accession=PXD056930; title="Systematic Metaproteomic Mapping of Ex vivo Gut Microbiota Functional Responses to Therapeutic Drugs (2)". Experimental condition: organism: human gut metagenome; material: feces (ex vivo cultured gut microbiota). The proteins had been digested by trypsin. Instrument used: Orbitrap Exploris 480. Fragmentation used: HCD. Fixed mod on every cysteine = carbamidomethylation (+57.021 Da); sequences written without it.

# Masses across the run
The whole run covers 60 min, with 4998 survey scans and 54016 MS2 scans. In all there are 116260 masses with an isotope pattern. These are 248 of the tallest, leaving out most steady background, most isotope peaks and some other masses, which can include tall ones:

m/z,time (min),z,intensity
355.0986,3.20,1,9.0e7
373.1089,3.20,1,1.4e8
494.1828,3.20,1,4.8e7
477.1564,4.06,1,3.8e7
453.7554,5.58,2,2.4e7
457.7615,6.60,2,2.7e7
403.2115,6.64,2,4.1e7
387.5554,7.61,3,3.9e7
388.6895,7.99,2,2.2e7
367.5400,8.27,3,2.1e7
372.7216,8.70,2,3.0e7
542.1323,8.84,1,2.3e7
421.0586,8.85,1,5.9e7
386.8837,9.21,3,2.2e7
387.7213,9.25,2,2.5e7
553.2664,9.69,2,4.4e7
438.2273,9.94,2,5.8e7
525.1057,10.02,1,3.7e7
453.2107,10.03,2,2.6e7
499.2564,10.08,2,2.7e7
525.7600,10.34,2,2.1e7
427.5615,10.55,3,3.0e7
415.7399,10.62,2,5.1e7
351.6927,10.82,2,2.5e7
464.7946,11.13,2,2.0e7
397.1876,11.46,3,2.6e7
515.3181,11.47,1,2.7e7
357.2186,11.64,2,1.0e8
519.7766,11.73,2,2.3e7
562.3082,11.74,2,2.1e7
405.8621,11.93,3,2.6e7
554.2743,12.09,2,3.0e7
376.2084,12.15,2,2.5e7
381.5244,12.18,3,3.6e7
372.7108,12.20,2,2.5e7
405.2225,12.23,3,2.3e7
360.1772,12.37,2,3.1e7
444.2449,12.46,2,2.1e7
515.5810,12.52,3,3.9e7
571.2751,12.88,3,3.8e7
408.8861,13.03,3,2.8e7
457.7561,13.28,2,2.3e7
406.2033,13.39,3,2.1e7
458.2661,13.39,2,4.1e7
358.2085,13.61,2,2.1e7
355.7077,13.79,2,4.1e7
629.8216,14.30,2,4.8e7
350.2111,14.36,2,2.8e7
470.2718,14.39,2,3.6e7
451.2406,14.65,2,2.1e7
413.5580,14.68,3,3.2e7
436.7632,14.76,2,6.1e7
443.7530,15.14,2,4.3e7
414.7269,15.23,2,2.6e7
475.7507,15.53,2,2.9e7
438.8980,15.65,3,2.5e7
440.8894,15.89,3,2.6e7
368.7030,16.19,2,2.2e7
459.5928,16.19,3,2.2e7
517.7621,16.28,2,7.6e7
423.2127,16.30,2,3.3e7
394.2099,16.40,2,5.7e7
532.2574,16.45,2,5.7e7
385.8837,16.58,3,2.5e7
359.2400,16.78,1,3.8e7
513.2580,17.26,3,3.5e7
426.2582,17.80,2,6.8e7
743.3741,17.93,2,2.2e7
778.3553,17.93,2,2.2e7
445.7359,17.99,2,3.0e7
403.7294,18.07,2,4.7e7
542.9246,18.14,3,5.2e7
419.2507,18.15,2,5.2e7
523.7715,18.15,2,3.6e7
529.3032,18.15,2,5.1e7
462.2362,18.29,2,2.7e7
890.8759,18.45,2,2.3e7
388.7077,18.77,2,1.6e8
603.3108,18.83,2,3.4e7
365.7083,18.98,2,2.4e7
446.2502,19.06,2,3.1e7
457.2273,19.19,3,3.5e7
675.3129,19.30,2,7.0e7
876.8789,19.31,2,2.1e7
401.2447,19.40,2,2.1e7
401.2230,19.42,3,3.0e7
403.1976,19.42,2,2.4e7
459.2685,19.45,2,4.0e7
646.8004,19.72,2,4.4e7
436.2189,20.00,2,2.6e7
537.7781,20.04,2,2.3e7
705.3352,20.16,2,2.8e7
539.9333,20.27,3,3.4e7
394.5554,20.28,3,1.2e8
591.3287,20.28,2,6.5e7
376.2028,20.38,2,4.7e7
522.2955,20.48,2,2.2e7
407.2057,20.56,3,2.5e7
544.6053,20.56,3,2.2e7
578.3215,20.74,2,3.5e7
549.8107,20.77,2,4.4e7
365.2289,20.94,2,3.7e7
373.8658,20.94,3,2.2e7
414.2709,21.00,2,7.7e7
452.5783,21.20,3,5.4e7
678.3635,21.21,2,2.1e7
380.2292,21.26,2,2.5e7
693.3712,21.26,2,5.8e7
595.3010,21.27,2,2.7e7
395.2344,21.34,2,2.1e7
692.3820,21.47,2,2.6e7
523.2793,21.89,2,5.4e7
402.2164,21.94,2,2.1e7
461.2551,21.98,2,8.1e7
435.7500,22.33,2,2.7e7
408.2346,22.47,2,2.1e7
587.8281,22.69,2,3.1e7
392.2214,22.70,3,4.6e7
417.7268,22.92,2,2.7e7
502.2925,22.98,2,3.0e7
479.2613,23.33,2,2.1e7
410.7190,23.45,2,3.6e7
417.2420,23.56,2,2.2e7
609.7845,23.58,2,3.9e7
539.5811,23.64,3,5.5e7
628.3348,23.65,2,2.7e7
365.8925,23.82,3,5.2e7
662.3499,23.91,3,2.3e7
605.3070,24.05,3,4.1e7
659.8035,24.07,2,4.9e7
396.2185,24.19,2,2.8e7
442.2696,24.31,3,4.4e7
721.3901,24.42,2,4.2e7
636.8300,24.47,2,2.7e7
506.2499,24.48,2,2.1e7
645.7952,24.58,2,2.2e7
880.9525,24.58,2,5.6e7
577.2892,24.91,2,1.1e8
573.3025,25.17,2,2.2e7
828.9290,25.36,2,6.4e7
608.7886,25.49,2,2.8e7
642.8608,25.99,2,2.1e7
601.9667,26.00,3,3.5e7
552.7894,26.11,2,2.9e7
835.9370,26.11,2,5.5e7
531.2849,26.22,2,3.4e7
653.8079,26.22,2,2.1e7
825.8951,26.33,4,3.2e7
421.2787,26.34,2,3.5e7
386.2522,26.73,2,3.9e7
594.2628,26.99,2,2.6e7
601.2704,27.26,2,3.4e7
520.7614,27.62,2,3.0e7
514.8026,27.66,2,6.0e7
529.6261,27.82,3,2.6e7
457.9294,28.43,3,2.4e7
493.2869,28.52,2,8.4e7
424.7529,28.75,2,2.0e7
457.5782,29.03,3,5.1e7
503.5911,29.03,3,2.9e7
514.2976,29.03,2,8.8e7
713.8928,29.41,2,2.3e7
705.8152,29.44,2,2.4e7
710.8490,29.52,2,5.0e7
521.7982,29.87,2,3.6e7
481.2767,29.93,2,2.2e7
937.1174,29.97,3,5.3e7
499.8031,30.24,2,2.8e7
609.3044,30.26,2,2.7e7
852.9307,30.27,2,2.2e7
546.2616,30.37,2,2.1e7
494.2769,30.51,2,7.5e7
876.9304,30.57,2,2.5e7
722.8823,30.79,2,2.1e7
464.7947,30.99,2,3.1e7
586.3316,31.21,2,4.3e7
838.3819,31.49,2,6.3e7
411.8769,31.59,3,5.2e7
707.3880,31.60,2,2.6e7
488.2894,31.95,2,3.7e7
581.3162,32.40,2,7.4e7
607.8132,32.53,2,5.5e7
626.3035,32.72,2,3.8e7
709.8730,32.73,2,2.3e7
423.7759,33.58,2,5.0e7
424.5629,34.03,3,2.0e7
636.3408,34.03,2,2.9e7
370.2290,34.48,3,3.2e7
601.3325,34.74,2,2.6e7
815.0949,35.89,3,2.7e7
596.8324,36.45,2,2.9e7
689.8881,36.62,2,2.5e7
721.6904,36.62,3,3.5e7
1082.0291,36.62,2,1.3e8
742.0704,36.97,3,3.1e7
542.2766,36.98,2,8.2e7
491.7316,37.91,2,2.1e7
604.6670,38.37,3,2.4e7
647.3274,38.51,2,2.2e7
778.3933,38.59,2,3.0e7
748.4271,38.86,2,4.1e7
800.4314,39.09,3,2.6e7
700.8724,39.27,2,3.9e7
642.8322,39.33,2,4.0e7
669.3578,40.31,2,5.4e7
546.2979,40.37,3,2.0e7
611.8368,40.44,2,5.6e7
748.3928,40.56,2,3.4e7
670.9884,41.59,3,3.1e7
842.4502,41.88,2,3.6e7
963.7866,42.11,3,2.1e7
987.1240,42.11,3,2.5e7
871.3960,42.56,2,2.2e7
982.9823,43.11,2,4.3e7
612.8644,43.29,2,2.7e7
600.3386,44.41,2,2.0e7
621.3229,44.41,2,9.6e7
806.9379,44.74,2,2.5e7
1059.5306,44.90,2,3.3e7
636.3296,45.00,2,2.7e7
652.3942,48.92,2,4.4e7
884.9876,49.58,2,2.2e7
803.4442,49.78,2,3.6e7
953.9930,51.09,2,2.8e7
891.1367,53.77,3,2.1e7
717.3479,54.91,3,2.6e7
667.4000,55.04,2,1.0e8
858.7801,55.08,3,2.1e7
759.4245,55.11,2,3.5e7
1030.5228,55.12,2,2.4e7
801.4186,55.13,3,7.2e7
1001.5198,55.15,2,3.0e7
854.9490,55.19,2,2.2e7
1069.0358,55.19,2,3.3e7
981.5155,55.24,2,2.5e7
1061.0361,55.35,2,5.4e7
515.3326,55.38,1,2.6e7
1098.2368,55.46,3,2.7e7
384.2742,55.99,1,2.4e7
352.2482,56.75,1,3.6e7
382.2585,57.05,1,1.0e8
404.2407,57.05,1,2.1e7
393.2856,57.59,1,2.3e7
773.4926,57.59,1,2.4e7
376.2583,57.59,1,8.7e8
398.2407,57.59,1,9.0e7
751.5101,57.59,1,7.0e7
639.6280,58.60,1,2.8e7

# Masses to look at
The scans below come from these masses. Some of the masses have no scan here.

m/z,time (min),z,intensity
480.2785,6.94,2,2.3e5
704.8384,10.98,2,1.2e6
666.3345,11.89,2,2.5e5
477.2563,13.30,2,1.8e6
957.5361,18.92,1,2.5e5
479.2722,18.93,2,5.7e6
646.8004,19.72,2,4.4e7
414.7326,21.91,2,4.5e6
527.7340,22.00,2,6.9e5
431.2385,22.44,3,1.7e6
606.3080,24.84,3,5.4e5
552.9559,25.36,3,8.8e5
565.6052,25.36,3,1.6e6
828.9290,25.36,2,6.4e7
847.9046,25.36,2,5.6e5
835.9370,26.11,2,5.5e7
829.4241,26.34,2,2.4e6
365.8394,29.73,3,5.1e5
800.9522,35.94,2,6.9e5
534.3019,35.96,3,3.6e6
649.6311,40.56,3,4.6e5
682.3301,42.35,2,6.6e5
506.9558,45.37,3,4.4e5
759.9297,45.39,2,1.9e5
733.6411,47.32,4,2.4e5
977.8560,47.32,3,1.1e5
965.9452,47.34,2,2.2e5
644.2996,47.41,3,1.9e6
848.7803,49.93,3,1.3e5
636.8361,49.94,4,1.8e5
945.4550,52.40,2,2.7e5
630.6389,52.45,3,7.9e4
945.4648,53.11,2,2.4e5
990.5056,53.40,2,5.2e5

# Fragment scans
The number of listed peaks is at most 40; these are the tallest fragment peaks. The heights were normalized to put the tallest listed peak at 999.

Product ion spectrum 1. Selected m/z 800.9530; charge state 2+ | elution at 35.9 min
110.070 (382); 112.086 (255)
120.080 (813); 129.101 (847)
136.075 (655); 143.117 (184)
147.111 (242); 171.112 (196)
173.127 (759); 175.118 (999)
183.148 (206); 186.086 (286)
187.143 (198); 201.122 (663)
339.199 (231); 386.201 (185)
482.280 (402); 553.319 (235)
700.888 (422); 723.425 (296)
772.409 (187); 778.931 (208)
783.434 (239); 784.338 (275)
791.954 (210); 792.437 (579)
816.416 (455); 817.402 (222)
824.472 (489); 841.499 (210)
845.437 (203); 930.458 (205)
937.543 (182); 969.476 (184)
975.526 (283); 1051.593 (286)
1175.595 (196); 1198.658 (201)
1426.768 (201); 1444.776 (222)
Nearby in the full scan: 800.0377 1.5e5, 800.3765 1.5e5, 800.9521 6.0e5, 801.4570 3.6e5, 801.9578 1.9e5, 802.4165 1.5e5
Proposed peptides:
- SIGQFNLTGIAPARR (0.90)
Fragment assignments: y1 +R at 175.12, y8 at 841.50, y13(2+) at 700.89, b2 +SI at 201.12, b4 +GQ at 386.20, b14 at 1426.77, y4-17 at 482.28, y5-17 at 553.32, y7-17 at 723.43, y8-17 at 824.47, y9-17 at 937.54, y10-17 at 1051.59, y11-17 at 1198.66, a2 at 173.13, prec-17(2+) at 792.44, int(IG-28) at 143.12, int(IG) at 171.11, int(GQ) at 186.09, int(GIAP) at 339.20, imm R-17 at 112.09, imm F at 120.08

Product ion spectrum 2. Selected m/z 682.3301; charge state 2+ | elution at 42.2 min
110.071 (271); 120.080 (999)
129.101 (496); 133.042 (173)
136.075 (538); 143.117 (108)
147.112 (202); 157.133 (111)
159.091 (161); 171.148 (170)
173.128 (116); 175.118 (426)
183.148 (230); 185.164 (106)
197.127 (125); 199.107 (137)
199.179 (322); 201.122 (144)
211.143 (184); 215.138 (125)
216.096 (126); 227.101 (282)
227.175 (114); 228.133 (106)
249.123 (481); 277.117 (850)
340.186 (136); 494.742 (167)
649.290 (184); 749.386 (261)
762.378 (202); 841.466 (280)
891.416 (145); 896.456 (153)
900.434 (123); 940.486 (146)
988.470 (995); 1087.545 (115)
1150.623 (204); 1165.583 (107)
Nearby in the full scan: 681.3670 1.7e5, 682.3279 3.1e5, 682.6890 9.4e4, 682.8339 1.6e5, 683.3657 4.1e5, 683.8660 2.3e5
Proposed peptides:
- FEVPEIMVEDR (0.99)
Fragment assignments: y1 +R at 175.12, y5 at 649.29, y6 +I at 762.38, y7 +E at 891.42, y8 +P at 988.47, y8(2+) at 494.74, y9 +V at 1087.55, b2 +FE at 277.12, a2 at 249.12, int(VP) at 197.13, int(PE-28) at 199.11, int(PE) at 227.10, int(PEI) at 340.19, imm F at 120.08

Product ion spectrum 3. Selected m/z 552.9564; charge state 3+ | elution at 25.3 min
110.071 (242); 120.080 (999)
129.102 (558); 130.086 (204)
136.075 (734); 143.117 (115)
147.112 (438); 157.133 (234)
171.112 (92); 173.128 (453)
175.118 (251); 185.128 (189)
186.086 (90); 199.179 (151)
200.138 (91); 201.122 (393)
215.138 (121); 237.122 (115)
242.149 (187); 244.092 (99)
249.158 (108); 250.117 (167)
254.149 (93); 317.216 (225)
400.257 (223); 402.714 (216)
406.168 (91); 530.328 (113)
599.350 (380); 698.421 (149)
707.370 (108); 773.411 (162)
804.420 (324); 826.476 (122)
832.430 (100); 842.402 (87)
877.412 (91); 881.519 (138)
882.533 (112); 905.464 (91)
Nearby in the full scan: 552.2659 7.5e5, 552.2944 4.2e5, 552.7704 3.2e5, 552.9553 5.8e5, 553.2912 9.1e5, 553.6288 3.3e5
Proposed peptides:
- LAGLTGQNEDQNVGIK (0.90)
Fragment assignments: y1 +K at 147.11, y3 +GI at 317.22, y5 +NV at 530.33, y7 +DQ at 773.41, b2 +LA at 185.13, b3 +G at 242.15, y1-18 at 129.10, y1-17 at 130.09, a2 at 157.13

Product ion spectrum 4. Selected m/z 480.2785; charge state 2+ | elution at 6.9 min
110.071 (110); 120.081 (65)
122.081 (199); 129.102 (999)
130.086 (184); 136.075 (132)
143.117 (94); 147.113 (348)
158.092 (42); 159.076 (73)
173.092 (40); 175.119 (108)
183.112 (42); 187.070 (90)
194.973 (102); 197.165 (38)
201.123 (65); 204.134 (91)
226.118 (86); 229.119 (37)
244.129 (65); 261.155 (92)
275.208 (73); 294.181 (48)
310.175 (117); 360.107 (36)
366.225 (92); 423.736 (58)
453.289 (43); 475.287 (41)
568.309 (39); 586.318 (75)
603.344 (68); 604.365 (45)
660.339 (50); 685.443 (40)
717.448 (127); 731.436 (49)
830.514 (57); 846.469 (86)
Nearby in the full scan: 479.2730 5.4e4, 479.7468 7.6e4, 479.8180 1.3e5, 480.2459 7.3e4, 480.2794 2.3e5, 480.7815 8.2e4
Proposed peptides: no confident match

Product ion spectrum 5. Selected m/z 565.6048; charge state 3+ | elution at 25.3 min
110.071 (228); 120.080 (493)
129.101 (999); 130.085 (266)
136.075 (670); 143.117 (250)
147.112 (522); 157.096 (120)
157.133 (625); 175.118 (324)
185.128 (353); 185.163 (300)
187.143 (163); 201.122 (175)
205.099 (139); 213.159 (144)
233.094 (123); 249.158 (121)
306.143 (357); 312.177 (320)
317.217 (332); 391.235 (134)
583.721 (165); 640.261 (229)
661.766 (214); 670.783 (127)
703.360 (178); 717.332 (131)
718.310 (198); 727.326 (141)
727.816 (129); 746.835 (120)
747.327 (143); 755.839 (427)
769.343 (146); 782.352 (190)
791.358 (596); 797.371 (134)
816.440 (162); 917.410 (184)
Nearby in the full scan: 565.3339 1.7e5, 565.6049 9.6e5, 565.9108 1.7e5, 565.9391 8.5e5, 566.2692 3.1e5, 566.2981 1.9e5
Proposed peptides:
- LAGLTGQNEDQNVGIK plus a calcium ion in place of two protons (+37.947 Da), site not determined (0.40)
Fragment assignments: y1 +K at 147.11, y3 +GI at 317.22, y12(2+) at 670.78, y13(2+) +L at 727.33, y14(2+) +G at 755.84, y15(2+) +A at 791.36, b2 +LA at 185.13, y1-18 at 129.10, y1-17 at 130.09, y14-18(2+) at 746.84, y14-17(2+) at 747.33, y15-18(2+) at 782.35, a2 at 157.13

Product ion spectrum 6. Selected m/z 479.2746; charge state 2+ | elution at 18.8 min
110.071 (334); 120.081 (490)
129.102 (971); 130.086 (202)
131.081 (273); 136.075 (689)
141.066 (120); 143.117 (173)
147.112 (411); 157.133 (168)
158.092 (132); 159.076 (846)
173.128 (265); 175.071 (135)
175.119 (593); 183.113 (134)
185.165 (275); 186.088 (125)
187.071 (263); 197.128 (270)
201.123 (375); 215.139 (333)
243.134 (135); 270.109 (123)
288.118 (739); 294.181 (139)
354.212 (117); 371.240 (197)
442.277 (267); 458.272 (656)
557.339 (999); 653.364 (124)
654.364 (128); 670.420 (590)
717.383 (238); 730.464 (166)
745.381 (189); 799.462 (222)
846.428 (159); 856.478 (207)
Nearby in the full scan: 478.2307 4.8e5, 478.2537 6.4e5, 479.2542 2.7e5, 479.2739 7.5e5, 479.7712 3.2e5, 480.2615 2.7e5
Proposed peptides:
- TGEIVSPVR (0.99)
Fragment assignments: y1 +R at 175.12, y3 +PV at 371.24, y4 +S at 458.27, y5 +V at 557.34, y6 +I at 670.42, y7 +E at 799.46, b2 +TG at 159.08, b3 +E at 288.12, y1-17 at 158.09, y3-17 at 354.21, b2-18 at 141.07, b3-18 at 270.11, a2 at 131.08, int(GE) at 187.07, int(PV) at 197.13, int(EI-28) at 215.14, int(EI) at 243.13

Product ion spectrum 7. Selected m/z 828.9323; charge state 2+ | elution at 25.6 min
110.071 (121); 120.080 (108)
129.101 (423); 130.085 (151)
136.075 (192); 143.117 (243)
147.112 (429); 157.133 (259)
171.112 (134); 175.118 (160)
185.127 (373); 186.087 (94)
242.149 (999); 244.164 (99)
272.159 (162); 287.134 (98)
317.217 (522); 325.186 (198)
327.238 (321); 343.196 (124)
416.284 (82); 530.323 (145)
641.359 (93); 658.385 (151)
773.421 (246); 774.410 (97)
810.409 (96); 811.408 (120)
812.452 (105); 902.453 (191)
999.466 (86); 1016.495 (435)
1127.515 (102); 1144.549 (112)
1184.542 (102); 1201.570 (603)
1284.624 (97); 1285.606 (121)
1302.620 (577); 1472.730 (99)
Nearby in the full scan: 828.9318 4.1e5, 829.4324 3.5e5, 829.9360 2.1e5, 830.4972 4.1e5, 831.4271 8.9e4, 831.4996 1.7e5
The same neutral mass as scan 3, in a different charge state and at about the same time. Recurring here: scan 3's b2, b3, y1, y3 and y5.
Proposed peptides:
- LAGLTGQNEDQNVGIK (0.99)
Fragment assignments: y1 +K at 147.11, y3 +GI at 317.22, y4 +V at 416.28, y5 +N at 530.32, y6 +Q at 658.39, y8 +ED at 902.45, y9 +N at 1016.50, y10 +Q at 1144.55, y11 +G at 1201.57, y12 +T at 1302.62, y14 +GL at 1472.73, b2 +LA at 185.13, b3 +G at 242.15, b7 at 641.36, b10 +NED at 999.47, b11 +Q at 1127.52, y1-18 at 129.10, y1-17 at 130.09, y11-17 at 1184.54, y12-17 at 1285.61, a2 at 157.13, int(GL-28) at 143.12, int(GL) at 171.11, int(GQ) at 186.09, int(GLT) at 272.16, int(TGQ) at 287.13, int(AGLT) at 343.20

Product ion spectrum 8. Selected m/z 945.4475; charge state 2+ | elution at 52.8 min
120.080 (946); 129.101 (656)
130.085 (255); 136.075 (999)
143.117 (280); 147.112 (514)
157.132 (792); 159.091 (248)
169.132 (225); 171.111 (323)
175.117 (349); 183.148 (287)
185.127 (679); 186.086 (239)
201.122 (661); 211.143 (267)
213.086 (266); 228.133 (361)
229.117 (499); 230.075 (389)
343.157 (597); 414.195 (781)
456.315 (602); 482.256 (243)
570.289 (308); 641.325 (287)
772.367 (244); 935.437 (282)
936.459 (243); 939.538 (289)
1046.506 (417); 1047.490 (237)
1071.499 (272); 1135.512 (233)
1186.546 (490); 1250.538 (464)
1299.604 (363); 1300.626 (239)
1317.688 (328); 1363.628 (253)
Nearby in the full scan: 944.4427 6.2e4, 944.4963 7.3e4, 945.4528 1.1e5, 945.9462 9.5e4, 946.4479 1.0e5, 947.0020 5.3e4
Proposed peptides:
- AINDLLDAEYMAYM[+15.9949]LK (0.90)
Fragment assignments: y1 +K at 147.11, y4 +YM[+15.9949]L at 570.29, y5 +A at 641.33, y6 +M at 772.37, y7 +Y at 935.44, y9 +AE at 1135.51, y10 +D at 1250.54, y11 +L at 1363.63, b2 +AI at 185.13, b4 +ND at 414.20, y1-18 at 129.10, y1-17 at 130.09, a2 at 157.13, prec-18(2+) at 936.46, int(IND) at 343.16, imm Y at 136.08

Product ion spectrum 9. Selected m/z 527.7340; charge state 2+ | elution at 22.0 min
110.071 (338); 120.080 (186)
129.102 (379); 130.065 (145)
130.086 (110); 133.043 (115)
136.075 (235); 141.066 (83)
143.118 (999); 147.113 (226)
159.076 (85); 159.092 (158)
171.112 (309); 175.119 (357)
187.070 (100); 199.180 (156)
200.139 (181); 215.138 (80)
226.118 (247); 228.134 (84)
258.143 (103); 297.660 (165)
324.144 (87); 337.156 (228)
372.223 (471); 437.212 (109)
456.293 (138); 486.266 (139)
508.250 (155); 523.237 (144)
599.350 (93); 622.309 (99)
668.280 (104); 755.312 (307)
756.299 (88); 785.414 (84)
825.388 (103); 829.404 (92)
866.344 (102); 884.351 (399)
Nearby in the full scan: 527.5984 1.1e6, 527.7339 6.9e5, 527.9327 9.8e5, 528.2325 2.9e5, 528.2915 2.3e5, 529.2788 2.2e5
Proposed peptides:
- GIESCAFDR (0.99)
Fragment assignments: y1 +R at 175.12, y3 +FD at 437.21, y4 +A at 508.25, y5 +C at 668.28, y6 +S at 755.31, y7 +E at 884.35, b2 +GI at 171.11, y7-18 at 866.34, a2 at 143.12, imm F at 120.08, imm C(cam) at 133.04

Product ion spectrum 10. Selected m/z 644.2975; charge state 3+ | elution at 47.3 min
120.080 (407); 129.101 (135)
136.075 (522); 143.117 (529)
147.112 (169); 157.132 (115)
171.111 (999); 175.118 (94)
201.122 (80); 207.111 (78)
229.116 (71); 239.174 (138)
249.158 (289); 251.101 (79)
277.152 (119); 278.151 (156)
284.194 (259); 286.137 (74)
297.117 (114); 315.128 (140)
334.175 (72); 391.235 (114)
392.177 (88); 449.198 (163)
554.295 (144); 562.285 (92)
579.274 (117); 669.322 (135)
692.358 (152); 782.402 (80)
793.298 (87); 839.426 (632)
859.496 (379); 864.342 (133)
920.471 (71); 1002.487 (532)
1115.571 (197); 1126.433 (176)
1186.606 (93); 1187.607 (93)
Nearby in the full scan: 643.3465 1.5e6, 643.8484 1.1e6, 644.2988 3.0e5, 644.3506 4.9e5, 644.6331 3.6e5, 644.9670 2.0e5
Proposed peptides:
- DYGRGDEAFDIIMETAK (0.90)
Fragment assignments: y1 +K at 147.11, y5 at 579.27, y6 +I at 692.36, y8 +DI at 920.47, b7 at 793.30, b8 +A at 864.34, b10 +FD at 1126.43, y1-18 at 129.10, y2-17 at 201.12, a2 at 251.10, imm F at 120.08, imm Y at 136.08

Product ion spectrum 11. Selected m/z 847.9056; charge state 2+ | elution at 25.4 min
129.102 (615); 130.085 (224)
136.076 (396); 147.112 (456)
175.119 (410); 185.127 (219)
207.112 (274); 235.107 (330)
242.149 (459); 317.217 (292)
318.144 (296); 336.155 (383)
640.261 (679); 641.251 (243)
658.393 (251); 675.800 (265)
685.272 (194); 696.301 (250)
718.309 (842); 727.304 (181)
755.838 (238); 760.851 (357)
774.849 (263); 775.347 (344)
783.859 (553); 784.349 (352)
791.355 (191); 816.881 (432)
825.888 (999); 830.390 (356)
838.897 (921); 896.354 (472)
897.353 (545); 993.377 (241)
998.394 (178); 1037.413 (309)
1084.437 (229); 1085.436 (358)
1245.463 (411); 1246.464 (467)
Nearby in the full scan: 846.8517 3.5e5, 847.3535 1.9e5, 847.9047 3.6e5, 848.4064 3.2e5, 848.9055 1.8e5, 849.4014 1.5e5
Proposed peptides:
- LAGLTGQNEDQNVGIK and a calcium ion in place of two protons (+37.947 Da), position not fixed by the fragments (0.40)
Fragment assignments: y1 +K at 147.11, y3 +GI at 317.22, y6 +QNV at 658.39, y14(2+) at 755.84, y15(2+) +A at 791.36, b2 +LA at 185.13, b3 +G at 242.15, b10 at 1037.41, y1-18 at 129.10, y1-17 at 130.09, prec-18(2+) at 838.90

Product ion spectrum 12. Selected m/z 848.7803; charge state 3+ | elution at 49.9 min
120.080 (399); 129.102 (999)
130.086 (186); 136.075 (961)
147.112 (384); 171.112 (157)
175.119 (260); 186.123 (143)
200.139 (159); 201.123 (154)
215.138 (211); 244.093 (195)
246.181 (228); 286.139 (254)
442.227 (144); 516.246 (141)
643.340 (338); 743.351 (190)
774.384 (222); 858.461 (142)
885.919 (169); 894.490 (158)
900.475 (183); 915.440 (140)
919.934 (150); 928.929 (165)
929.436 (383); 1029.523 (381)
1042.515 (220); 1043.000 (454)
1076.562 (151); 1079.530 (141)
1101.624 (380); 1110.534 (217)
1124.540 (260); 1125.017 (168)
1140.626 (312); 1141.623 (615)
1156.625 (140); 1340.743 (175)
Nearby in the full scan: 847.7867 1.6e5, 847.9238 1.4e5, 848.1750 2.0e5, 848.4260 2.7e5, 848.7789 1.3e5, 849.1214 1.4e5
Proposed peptides:
- SGKNELEAFEVALDNVRPTVEVK (0.90)
Fragment assignments: y1 +K at 147.11, y2 +V at 246.18, y10 at 1156.63, y12 +AL at 1340.74, y15(2+) +FEV at 858.46, b5 at 516.25, y1-18 at 129.10, y1-17 at 130.09, b14-18(2+) at 743.35, b20-18(2+) at 1076.56, imm F at 120.08

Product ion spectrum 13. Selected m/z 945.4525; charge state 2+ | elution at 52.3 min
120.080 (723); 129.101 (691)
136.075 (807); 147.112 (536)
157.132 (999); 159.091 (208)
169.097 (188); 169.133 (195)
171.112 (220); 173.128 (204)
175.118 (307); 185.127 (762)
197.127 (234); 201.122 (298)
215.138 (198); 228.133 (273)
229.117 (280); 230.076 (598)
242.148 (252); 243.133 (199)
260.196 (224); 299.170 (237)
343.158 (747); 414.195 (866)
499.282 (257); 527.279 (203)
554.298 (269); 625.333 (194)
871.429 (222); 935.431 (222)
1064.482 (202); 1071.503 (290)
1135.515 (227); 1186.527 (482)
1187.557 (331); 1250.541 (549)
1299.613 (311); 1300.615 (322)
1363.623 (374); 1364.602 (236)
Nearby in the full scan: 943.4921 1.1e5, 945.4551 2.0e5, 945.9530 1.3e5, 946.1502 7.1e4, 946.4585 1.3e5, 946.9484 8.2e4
Same precursor as scan 8 and at about the same time. A modification may sit on another residue here, which would move the fragments between the two sites. Shared peaks include scan 8's b2, b4, y1, y7, y9, y10 and y11.
Proposed peptides:
- AINDLLDAEYM[+15.9949]AYMLK (0.99)
Fragment assignments: y1 +K at 147.11, y2 +L at 260.20, y4 +YM at 554.30, y5 +A at 625.33, y7 +YM[+15.9949] at 935.43, y8 +E at 1064.48, y9 +A at 1135.52, y10 +D at 1250.54, y11 +L at 1363.62, b2 +AI at 185.13, b3 +N at 299.17, b4 +D at 414.20, b5 +L at 527.28, y1-18 at 129.10, y7-64 at 871.43, a2 at 157.13, a5 at 499.28, int(DL-28) at 201.12, int(IN) at 228.13, int(DL) at 229.12, int(ND) at 230.08, int(IND) at 343.16, imm Y at 136.08

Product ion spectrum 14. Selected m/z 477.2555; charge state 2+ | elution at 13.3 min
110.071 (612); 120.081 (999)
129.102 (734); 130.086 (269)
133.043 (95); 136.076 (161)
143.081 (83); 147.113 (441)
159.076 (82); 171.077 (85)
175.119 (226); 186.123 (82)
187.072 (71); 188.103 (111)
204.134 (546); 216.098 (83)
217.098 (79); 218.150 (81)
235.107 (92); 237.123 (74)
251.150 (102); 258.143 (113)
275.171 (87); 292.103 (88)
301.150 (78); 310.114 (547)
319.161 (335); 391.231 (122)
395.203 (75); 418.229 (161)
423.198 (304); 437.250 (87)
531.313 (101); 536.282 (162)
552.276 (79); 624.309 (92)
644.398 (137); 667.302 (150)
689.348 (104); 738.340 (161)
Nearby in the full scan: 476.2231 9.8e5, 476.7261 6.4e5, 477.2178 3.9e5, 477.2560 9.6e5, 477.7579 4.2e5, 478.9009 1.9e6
Proposed peptides:
- DGHLIVN[+0.9840]GK (0.99)
Fragment assignments: y1 +K at 147.11, y2 +G at 204.13, y3 +N[+0.9840] at 319.16, y4 +V at 418.23, y5 +I at 531.31, y6 +L at 644.40, y7(2+) +H at 391.23, b3 +DGH at 310.11, b4 +L at 423.20, b5 +I at 536.28, y1-18 at 129.10, y1-17 at 130.09, y2-18 at 186.12, y3-18 at 301.15, b3-18 at 292.10, a4 at 395.20, int(HL) at 251.15, imm H at 110.07

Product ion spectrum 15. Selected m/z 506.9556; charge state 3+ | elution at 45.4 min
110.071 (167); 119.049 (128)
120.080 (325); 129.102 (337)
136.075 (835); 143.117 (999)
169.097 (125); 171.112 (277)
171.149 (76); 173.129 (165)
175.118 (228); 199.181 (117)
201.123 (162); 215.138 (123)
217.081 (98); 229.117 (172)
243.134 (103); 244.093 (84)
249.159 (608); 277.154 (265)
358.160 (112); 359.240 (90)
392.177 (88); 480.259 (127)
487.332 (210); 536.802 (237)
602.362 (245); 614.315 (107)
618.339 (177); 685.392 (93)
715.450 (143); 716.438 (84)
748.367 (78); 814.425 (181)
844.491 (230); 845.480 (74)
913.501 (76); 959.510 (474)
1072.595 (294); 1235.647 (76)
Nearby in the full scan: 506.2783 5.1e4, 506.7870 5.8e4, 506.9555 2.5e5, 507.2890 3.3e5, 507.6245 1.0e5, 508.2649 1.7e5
Proposed peptides:
- GIIYLDEIDKIAR (0.99)
Fragment assignments: y1 +R at 175.12, y3 +IA at 359.24, y4 +K at 487.33, y5 +D at 602.36, y6 +I at 715.45, y7 +E at 844.49, y8 +D at 959.51, y8(2+) at 480.26, y9 +L at 1072.60, y9(2+) at 536.80, y10 +Y at 1235.65, y10(2+) at 618.34, b2 +GI at 171.11, a2 at 143.12, int(LD-28) at 201.12, int(EI-28) at 215.14, int(LD) at 229.12, int(EI) at 243.13, int(IY-28) at 249.16, int(IY) at 277.15, int(LDE) at 358.16, int(YLD) at 392.18, imm Y at 136.08

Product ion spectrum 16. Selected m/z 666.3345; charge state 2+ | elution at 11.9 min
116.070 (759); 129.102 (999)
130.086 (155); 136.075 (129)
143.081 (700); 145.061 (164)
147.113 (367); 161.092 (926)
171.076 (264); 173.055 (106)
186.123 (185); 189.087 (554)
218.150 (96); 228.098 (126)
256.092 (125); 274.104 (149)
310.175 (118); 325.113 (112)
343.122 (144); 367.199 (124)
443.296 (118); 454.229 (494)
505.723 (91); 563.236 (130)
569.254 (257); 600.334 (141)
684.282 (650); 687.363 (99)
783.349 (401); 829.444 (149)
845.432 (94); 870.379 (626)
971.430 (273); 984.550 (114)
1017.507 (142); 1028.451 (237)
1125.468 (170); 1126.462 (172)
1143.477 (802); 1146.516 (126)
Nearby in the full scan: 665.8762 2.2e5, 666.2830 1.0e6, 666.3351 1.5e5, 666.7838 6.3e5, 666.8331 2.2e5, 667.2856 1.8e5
Proposed peptides:
- GKEGMAASPEGVAK (0.90)
Fragment assignments: y1 +K at 147.11, y2 +A at 218.15, y6 at 600.33, y7 +S at 687.36, y9 +AA at 829.44, y11 +GM at 1017.51, b2 +GK at 186.12, y1-18 at 129.10, y1-17 at 130.09

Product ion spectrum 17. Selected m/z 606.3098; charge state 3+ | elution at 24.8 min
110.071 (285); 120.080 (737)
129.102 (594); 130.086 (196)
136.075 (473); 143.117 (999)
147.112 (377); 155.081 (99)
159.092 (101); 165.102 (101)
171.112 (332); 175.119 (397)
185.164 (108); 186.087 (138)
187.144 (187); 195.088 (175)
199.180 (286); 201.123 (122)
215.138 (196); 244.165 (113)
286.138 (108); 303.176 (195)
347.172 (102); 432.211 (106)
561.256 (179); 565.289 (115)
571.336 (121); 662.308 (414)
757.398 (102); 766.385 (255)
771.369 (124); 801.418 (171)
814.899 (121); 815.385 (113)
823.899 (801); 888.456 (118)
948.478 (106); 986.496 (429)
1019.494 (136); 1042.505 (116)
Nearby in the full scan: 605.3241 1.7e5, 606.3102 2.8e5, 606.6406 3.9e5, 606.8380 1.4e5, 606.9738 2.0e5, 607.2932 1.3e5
Proposed peptides:
- AVDAIRADETLTEEQR (0.90)
Fragment assignments: y1 +R at 175.12, y2 +Q at 303.18, y4 +EE at 561.26, y5 +T at 662.31, y13(2+) at 766.39, y14(2+) +D at 823.90, b2 +AV at 171.11, b3 +D at 286.14, b10 at 1042.51, y14-18(2+) at 814.90, y14-17(2+) at 815.39, a2 at 143.12, int(TL-28) at 187.14, int(TL) at 215.14

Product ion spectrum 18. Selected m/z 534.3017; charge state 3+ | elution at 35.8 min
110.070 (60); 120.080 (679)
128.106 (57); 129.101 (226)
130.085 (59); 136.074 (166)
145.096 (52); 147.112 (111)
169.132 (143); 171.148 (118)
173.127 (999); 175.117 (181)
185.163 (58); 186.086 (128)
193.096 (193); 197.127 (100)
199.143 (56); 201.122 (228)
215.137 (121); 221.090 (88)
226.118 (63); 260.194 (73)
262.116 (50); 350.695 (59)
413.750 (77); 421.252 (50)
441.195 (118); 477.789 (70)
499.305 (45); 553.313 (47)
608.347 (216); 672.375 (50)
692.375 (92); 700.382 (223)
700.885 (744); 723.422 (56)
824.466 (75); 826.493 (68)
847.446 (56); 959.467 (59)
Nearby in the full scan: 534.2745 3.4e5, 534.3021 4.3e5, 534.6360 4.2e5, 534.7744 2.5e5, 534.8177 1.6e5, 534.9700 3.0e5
The same neutral mass as scan 1, in a different charge state and at about the same time. Recurring here: scan 1's b2, y1 and y13(2+).
Proposed peptides:
- SIGQFNLTGIAPARR (0.99)
Fragment assignments: y1 +R at 175.12, y4 +PAR at 499.31, y8(2+) at 421.25, y9(2+) +L at 477.79, y11(2+) +FN at 608.35, y12(2+) +Q at 672.38, y13(2+) +G at 700.89, b2 +SI at 201.12, y5-17 at 553.31, y7-17 at 723.42, y8-17 at 824.47, y13-17(2+) at 692.38, a2 at 173.13, int(GQ) at 186.09, int(LT-18) at 197.13, int(LT) at 215.14, int(FN) at 262.12, imm F at 120.08

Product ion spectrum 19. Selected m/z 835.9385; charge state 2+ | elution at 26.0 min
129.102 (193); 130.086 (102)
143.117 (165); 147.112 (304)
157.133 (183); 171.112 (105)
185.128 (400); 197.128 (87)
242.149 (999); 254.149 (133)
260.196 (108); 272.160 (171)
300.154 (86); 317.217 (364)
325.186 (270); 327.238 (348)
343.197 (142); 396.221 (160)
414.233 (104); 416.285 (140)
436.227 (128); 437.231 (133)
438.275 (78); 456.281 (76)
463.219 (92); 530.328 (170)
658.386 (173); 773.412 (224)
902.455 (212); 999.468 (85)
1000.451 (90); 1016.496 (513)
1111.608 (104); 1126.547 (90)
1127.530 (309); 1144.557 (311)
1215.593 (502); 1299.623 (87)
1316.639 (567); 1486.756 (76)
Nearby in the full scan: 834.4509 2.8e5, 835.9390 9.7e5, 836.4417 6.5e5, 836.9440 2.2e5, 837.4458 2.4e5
Proposed peptides: none found

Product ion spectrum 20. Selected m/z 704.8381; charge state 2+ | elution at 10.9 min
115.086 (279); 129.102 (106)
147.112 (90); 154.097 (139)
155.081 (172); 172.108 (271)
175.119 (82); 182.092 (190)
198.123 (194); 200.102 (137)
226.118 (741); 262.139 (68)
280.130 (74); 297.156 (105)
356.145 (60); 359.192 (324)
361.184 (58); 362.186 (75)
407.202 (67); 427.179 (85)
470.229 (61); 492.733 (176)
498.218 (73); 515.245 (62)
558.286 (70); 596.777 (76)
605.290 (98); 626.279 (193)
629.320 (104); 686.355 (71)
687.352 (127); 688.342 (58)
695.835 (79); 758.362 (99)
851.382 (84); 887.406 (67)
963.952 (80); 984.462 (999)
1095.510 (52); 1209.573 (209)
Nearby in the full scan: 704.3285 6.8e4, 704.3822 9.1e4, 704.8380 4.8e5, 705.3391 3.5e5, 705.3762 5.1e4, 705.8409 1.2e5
Proposed peptides:
- QAPQPEEAAQPDK (0.99)
Fragment assignments: y1 +K at 147.11, y2 +D at 262.14, y3 +P at 359.19, y5 +AQ at 558.29, y6 +A at 629.32, y7 +E at 758.36, y8 +E at 887.41, y9 +P at 984.46, y9(2+) at 492.73, y11 +PQ at 1209.57, y11(2+) at 605.29, b2 +QA at 200.10, b3 +P at 297.16, b8 at 851.38, y1-18 at 129.10, y11-17(2+) at 596.78, b2-18 at 182.09, b3-17 at 280.13, b4-18 at 407.20, a2 at 172.11, prec-18(2+) at 695.84, int(PQ-28) at 198.12, int(PQ) at 226.12, int(PEE) at 356.15, int(PEEA) at 427.18, int(PEEAA) at 498.22, int(PEEAAQ) at 626.28

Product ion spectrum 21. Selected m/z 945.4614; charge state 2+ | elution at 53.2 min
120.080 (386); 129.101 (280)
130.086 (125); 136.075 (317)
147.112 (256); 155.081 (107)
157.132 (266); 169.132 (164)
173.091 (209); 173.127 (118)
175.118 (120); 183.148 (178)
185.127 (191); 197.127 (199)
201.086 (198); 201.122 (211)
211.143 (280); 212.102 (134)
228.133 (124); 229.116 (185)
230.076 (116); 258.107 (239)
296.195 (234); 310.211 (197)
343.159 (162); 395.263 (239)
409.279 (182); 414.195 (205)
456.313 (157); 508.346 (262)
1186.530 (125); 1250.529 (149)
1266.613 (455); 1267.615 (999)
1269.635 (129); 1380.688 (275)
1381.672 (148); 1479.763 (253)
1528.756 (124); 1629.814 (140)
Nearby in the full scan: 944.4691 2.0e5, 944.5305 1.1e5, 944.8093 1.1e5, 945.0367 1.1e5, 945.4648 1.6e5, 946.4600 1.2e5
Proposed peptides:
- AINDLLDAEYM[+15.9949]AYMLK (0.30)
- AINDLLDAEYMAYM[+15.9949]LK (0.15)
The fragments leave the site open.
Fragment assignments (top candidate): y1 +K at 147.11, y10 at 1250.53, b2 +AI at 185.13, b4 +ND at 414.20, y1-18 at 129.10, y1-17 at 130.09, a2 at 157.13, imm Y at 136.08

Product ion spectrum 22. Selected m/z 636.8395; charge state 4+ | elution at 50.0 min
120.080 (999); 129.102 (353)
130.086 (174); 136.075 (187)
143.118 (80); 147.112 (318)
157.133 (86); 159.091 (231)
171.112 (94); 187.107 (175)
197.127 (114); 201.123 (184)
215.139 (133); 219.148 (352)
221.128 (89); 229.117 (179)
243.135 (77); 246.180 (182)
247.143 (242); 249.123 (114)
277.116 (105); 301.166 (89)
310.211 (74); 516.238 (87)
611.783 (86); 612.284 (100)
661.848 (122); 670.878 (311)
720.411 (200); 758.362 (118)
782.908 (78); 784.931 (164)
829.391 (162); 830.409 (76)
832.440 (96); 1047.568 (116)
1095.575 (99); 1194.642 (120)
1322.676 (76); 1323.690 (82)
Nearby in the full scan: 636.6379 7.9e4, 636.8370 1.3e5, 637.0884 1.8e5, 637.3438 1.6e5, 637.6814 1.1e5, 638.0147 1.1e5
The same neutral mass as scan 12, at another charge and at about the same time. Shared peaks include that scan's b5, y1 and y2.
Proposed peptides:
- SGKNELEAFEVALDNVRPTVEVK (0.90)
Fragment assignments: y1 +K at 147.11, y2 +V at 246.18, y12(2+) at 670.88, y13(2+) +V at 720.41, y14(2+) +E at 784.93, b5 at 516.24, b7 +LE at 758.36, y1-18 at 129.10, y1-17 at 130.09, int(VA-28) at 143.12, int(VA) at 171.11, int(TV) at 201.12, int(EL-28) at 215.14, int(EV) at 229.12, int(EL) at 243.14, int(FE-28) at 249.12, int(FE) at 277.12, imm F at 120.08

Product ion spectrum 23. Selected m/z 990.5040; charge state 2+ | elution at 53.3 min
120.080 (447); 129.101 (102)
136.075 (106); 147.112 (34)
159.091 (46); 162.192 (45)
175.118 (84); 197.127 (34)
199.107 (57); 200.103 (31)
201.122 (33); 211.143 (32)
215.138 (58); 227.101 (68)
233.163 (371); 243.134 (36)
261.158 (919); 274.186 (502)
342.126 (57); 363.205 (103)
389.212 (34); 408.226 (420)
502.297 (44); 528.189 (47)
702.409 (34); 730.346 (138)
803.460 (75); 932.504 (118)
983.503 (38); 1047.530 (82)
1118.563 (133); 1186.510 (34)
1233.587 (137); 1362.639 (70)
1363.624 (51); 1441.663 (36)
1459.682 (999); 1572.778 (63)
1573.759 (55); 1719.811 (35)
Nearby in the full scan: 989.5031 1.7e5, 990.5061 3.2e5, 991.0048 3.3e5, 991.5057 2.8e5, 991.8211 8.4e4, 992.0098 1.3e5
Proposed peptides:
- FLFLPEDADETTVLDVR (0.99)
Fragment assignments: y1 +R at 175.12, y2 +V at 274.19, y3 +D at 389.21, y4 +L at 502.30, y6 +TV at 702.41, y7 +T at 803.46, y8 +E at 932.50, y9 +D at 1047.53, y10 +A at 1118.56, y11 +D at 1233.59, y12 +E at 1362.64, y13 +P at 1459.68, y13(2+) at 730.35, y14 +L at 1572.78, b2 +FL at 261.16, b3 +F at 408.23, y13-18 at 1441.66, b14-18 at 1573.76, a2 at 233.16, int(PE-28) at 199.11, int(TV) at 201.12, int(LP) at 211.14, int(PE) at 227.10, int(PED) at 342.13, int(PEDAD) at 528.19, imm F at 120.08

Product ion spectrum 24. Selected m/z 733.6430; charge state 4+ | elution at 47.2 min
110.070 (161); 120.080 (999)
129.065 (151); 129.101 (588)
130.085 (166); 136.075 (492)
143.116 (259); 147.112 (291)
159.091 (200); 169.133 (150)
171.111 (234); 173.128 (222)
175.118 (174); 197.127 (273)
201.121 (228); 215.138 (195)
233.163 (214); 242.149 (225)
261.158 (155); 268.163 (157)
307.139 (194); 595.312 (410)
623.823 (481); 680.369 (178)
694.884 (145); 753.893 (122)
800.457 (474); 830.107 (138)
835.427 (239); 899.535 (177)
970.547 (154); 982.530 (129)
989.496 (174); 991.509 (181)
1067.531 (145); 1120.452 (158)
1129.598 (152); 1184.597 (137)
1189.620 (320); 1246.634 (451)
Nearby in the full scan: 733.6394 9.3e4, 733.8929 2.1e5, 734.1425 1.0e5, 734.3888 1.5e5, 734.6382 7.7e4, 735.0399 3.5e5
Proposed peptides:
- AGLSDPNRPIGSFLFLGPTGVGKTELCK (0.90)
Fragment assignments: y1 +K at 147.11, y2 +C at 307.14, y7 at 835.43, y9 +GV at 991.51, y11 +PT at 1189.62, y11(2+) at 595.31, y12 +G at 1246.63, y12(2+) at 623.82, y13(2+) +L at 680.37, y14(2+) +F at 753.89, y23(3+) at 830.11, b2 +AG at 129.07, b3 +L at 242.15, y1-18 at 129.10, y1-17 at 130.09, int(GL-28) at 143.12, int(GL) at 171.11, int(LS-28) at 173.13, int(LS) at 201.12, int(FL-28) at 233.16, int(FL) at 261.16, int(PIG) at 268.16, imm F at 120.08

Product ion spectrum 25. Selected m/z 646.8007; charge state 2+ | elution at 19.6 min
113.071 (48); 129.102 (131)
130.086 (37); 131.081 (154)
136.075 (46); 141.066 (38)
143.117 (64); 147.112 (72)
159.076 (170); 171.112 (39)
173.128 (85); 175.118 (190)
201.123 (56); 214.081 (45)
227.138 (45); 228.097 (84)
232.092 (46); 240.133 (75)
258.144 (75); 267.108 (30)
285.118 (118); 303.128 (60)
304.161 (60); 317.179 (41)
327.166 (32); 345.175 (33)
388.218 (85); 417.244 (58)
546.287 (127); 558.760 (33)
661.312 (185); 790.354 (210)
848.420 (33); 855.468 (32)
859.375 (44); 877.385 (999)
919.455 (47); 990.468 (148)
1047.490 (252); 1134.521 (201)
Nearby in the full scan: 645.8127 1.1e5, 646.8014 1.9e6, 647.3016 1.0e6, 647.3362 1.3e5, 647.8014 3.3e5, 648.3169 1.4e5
Proposed peptides:
- ASSGLSEDEIER (0.99)
Fragment assignments: y1 +R at 175.12, y2 +E at 304.16, y3 +I at 417.24, y4 +E at 546.29, y5 +D at 661.31, y6 +E at 790.35, y7 +S at 877.39, y8 +L at 990.47, y9 +G at 1047.49, y10 +S at 1134.52, b2 +AS at 159.08, b4 +SG at 303.13, y7-18 at 859.38, y10-18(2+) at 558.76, b2-18 at 141.07, b3-18 at 228.10, b4-18 at 285.12, a2 at 131.08, int(GL-28) at 143.12, int(GL) at 171.11, int(LS-28) at 173.13, int(LS) at 201.12, int(SSG-18) at 214.08, int(SSG) at 232.09, int(SGL-18) at 240.13, int(SGL) at 258.14, int(SSGL) at 345.18

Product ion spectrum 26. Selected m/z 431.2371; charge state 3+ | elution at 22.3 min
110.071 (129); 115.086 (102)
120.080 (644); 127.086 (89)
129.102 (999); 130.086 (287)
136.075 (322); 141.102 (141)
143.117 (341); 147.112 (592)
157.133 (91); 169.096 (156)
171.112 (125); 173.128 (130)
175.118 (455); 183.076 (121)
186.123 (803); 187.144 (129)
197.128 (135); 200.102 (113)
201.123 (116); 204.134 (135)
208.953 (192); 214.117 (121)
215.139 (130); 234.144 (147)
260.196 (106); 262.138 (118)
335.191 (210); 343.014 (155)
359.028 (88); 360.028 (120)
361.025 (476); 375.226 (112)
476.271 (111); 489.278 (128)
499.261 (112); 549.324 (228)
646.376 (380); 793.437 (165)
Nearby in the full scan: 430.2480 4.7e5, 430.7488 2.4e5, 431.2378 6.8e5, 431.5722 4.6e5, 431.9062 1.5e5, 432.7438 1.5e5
Proposed peptides:
- AQGKNPFTLTSK (0.99)
Fragment assignments: y1 +K at 147.11, y2 +S at 234.14, y3 +T at 335.19, y5 +TL at 549.32, y7 +PF at 793.44, b2 +AQ at 200.10, b5 +GKN at 499.26, y1-18 at 129.10, y1-17 at 130.09, b2-17 at 183.08, imm F at 120.08

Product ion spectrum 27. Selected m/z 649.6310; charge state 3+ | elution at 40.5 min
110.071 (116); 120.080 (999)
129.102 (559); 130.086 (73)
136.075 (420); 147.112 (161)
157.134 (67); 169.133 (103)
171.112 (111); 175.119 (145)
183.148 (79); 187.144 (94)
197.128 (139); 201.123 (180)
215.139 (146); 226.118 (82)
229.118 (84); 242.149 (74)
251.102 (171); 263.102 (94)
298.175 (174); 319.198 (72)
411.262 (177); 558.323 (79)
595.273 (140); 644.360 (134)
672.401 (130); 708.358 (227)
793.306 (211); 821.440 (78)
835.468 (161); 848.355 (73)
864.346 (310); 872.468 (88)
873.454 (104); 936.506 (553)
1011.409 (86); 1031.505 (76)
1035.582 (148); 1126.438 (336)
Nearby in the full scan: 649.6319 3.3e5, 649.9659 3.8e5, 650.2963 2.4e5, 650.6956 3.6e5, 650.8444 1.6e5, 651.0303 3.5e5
Compared with scan 10, the neutral mass is about 16.00 Da heavier. Shared peaks include that scan's b7, b8, b10 and y1. Shifted by that mass: that scan's y5 to 595.27, y6 to 708.36.
Proposed peptides:
- DYGRGDEAFDIIM[+15.9949]ETAK (0.99)
Fragment assignments: y1 +K at 147.11, y3 +TA at 319.20, y5 +M[+15.9949]E at 595.27, y6 +I at 708.36, y7 +I at 821.44, b7 at 793.31, b8 +A at 864.35, b9 +F at 1011.41, b10 +D at 1126.44, y1-18 at 129.10, y1-17 at 130.09, y2-17 at 201.12, y6-64 at 644.36, y8-64 at 872.47, a2 at 251.10, int(DI) at 229.12, int(FD) at 263.10, imm F at 120.08, imm Y at 136.08

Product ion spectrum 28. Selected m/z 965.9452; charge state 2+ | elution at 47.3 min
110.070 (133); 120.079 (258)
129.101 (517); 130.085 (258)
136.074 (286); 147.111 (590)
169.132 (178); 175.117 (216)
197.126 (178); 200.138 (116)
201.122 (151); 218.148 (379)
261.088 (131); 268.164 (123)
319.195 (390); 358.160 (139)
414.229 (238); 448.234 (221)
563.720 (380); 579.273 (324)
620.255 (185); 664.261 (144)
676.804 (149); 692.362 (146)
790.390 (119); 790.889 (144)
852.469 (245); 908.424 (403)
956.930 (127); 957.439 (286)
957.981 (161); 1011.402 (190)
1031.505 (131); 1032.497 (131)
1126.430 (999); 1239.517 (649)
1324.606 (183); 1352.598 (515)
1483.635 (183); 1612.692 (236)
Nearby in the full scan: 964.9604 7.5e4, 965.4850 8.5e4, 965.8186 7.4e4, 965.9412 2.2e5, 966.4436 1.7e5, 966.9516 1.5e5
Same neutral mass as scan 10, at another charge and at about the same time. The peaks in common include that scan's b10, y1, y5 and y6.
Proposed peptides:
- DYGRGDEAFDIIMETAK (0.99)
Fragment assignments: y1 +K at 147.11, y2 +A at 218.15, y3 +T at 319.20, y4 +E at 448.23, y5 +M at 579.27, y6 +I at 692.36, y16(2+) at 908.42, b6 at 664.26, b9 +EAF at 1011.40, b10 +D at 1126.43, b10(2+) at 563.72, b11 +I at 1239.52, b11(2+) at 620.26, b12 +I at 1352.60, b12(2+) at 676.80, b13 +M at 1483.64, b14 +E at 1612.69, y1-18 at 129.10, y1-17 at 130.09, y2-18 at 200.14, y2-17 at 201.12, b2-18 at 261.09, a12 at 1324.61, prec-18(2+) at 956.93, imm F at 120.08, imm Y at 136.07, prec-18(2+) iso1 at 957.44

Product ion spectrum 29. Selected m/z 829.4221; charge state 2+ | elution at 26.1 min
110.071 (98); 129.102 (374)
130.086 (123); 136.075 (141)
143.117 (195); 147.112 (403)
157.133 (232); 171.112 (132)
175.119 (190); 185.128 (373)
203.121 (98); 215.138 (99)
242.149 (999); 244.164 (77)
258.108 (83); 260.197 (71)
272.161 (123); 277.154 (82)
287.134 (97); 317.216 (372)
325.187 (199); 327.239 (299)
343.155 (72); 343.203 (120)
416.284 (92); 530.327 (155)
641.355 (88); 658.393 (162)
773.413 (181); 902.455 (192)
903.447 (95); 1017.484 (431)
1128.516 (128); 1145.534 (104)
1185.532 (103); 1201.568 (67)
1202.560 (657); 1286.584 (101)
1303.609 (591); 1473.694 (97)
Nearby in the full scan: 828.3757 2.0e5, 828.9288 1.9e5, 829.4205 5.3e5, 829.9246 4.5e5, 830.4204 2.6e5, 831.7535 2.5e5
Compared with scan 7, the neutral mass is about 0.98 Da heavier. Shared peaks include scan 7's b3, b7, y1, y3, y4, y5, y6 and y8. Moved by the same mass: that scan's b11 to 1128.52, y9 to 1017.48, y10 to 1145.53, y11 to 1202.56, y12 to 1303.61.
Proposed peptides:
- LAGLTGQN[+0.9840]EDQNVGIK (0.98)
Fragment assignments: y1 +K at 147.11, y2 +I at 260.20, y3 +G at 317.22, y4 +V at 416.28, y5 +N at 530.33, y6 +Q at 658.39, y7 +D at 773.41, y8 +E at 902.46, y9 +N[+0.9840] at 1017.48, y10 +Q at 1145.53, y11 +G at 1202.56, y12 +T at 1303.61, y14 +GL at 1473.69, b2 +LA at 185.13, b3 +G at 242.15, b7 at 641.36, b11 at 1128.52, y1-18 at 129.10, y1-17 at 130.09, y11-17 at 1185.53, y12-17 at 1286.58, a2 at 157.13, int(GL-28) at 143.12, int(GL) at 171.11, int(LT) at 215.14, int(GLT) at 272.16, int(TGQ) at 287.13

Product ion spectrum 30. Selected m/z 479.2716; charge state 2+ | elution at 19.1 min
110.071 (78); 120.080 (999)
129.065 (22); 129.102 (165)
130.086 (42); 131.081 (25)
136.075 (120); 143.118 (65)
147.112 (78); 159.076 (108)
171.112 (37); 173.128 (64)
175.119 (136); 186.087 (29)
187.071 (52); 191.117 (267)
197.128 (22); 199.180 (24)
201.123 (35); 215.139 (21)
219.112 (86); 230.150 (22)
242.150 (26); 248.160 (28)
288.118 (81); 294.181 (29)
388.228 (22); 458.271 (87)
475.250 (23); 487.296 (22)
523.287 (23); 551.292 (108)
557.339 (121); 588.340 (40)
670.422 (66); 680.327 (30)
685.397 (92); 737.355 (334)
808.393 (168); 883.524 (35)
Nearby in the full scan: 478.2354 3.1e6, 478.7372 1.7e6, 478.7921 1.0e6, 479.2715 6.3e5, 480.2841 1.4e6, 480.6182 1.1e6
Same precursor as scan 6 and at about the same time. Shared peaks include scan 6's b2, b3, y1, y4, y5 and y6.
Proposed peptides:
- TGEIVSPVR (0.99)
Fragment assignments: y1 +R at 175.12, y4 +SPV at 458.27, y5 +V at 557.34, y6 +I at 670.42, b2 +TG at 159.08, b3 +E at 288.12, a2 at 131.08
Apparently also in the isolation window: FAGEYNVR, 2+, precursor 478.24. Ions: b2 at 219.11, y3 at 388.23, y4 at 551.29, y6 at 737.36, y7 at 808.39

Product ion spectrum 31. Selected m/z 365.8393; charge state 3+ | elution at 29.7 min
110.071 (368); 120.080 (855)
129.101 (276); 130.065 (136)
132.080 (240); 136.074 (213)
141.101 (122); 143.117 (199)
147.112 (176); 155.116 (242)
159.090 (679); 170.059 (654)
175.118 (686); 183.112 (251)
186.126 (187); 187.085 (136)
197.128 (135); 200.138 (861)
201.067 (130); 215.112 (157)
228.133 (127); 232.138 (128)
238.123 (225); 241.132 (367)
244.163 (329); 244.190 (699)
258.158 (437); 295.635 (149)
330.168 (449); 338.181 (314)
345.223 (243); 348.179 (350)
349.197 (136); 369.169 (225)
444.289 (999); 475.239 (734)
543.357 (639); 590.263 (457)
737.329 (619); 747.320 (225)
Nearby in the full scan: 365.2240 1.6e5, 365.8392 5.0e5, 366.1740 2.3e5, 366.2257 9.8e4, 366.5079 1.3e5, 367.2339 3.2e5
Proposed peptides:
- MNIFDHYR (0.99)
Fragment assignments: y1 +R at 175.12, y2 +Y at 338.18, y3 +H at 475.24, y3(2+) at 238.12, y4 +D at 590.26, y4(2+) at 295.64, y5 +F at 737.33, y5(2+) at 369.17, imm H at 110.07, imm F at 120.08, imm Y at 136.07

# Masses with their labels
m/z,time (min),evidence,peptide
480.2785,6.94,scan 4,unlabelled
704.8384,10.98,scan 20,QAPQPEEAAQPDK
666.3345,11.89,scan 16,GKEGMAASPEGVAK
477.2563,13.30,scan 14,DGHLIVN[+0.9840]GK
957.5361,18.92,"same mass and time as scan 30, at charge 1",TGEIVSPVR
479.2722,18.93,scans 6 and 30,TGEIVSPVR
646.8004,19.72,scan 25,ASSGLSEDEIER
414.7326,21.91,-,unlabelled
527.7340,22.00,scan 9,GIESCAFDR
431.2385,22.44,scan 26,AQGKNPFTLTSK
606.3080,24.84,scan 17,AVDAIRADETLTEEQR
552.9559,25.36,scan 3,LAGLTGQNEDQNVGIK
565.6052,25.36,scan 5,LAGLTGQNEDQNVGIK + a calcium ion in place of two protons (+37.947 Da) (site open) (only a guess)
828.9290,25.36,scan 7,LAGLTGQNEDQNVGIK
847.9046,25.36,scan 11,LAGLTGQNEDQNVGIK with a calcium ion in place of two protons (+37.947 Da); the site is not settled (only a guess)
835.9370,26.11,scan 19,unlabelled
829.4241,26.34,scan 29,LAGLTGQN[+0.9840]EDQNVGIK
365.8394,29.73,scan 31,MNIFDHYR
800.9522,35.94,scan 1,SIGQFNLTGIAPARR
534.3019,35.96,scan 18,SIGQFNLTGIAPARR
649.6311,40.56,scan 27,DYGRGDEAFDIIM[+15.9949]ETAK
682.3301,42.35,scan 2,FEVPEIMVEDR
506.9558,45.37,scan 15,GIIYLDEIDKIAR
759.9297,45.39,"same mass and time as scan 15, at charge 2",GIIYLDEIDKIAR
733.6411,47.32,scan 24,AGLSDPNRPIGSFLFLGPTGVGKTELCK
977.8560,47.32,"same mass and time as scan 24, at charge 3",AGLSDPNRPIGSFLFLGPTGVGKTELCK
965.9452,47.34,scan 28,DYGRGDEAFDIIMETAK
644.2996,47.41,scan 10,DYGRGDEAFDIIMETAK
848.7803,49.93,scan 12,SGKNELEAFEVALDNVRPTVEVK
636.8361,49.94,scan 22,SGKNELEAFEVALDNVRPTVEVK
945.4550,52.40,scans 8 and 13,AINDLLDAEYM[+15.9949]AYMLK
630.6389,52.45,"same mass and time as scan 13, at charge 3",AINDLLDAEYM[+15.9949]AYMLK
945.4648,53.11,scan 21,AINDLLDAEYM[+15.9949]AYMLK (only a guess)
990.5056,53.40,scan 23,FLFLPEDADETTVLDVR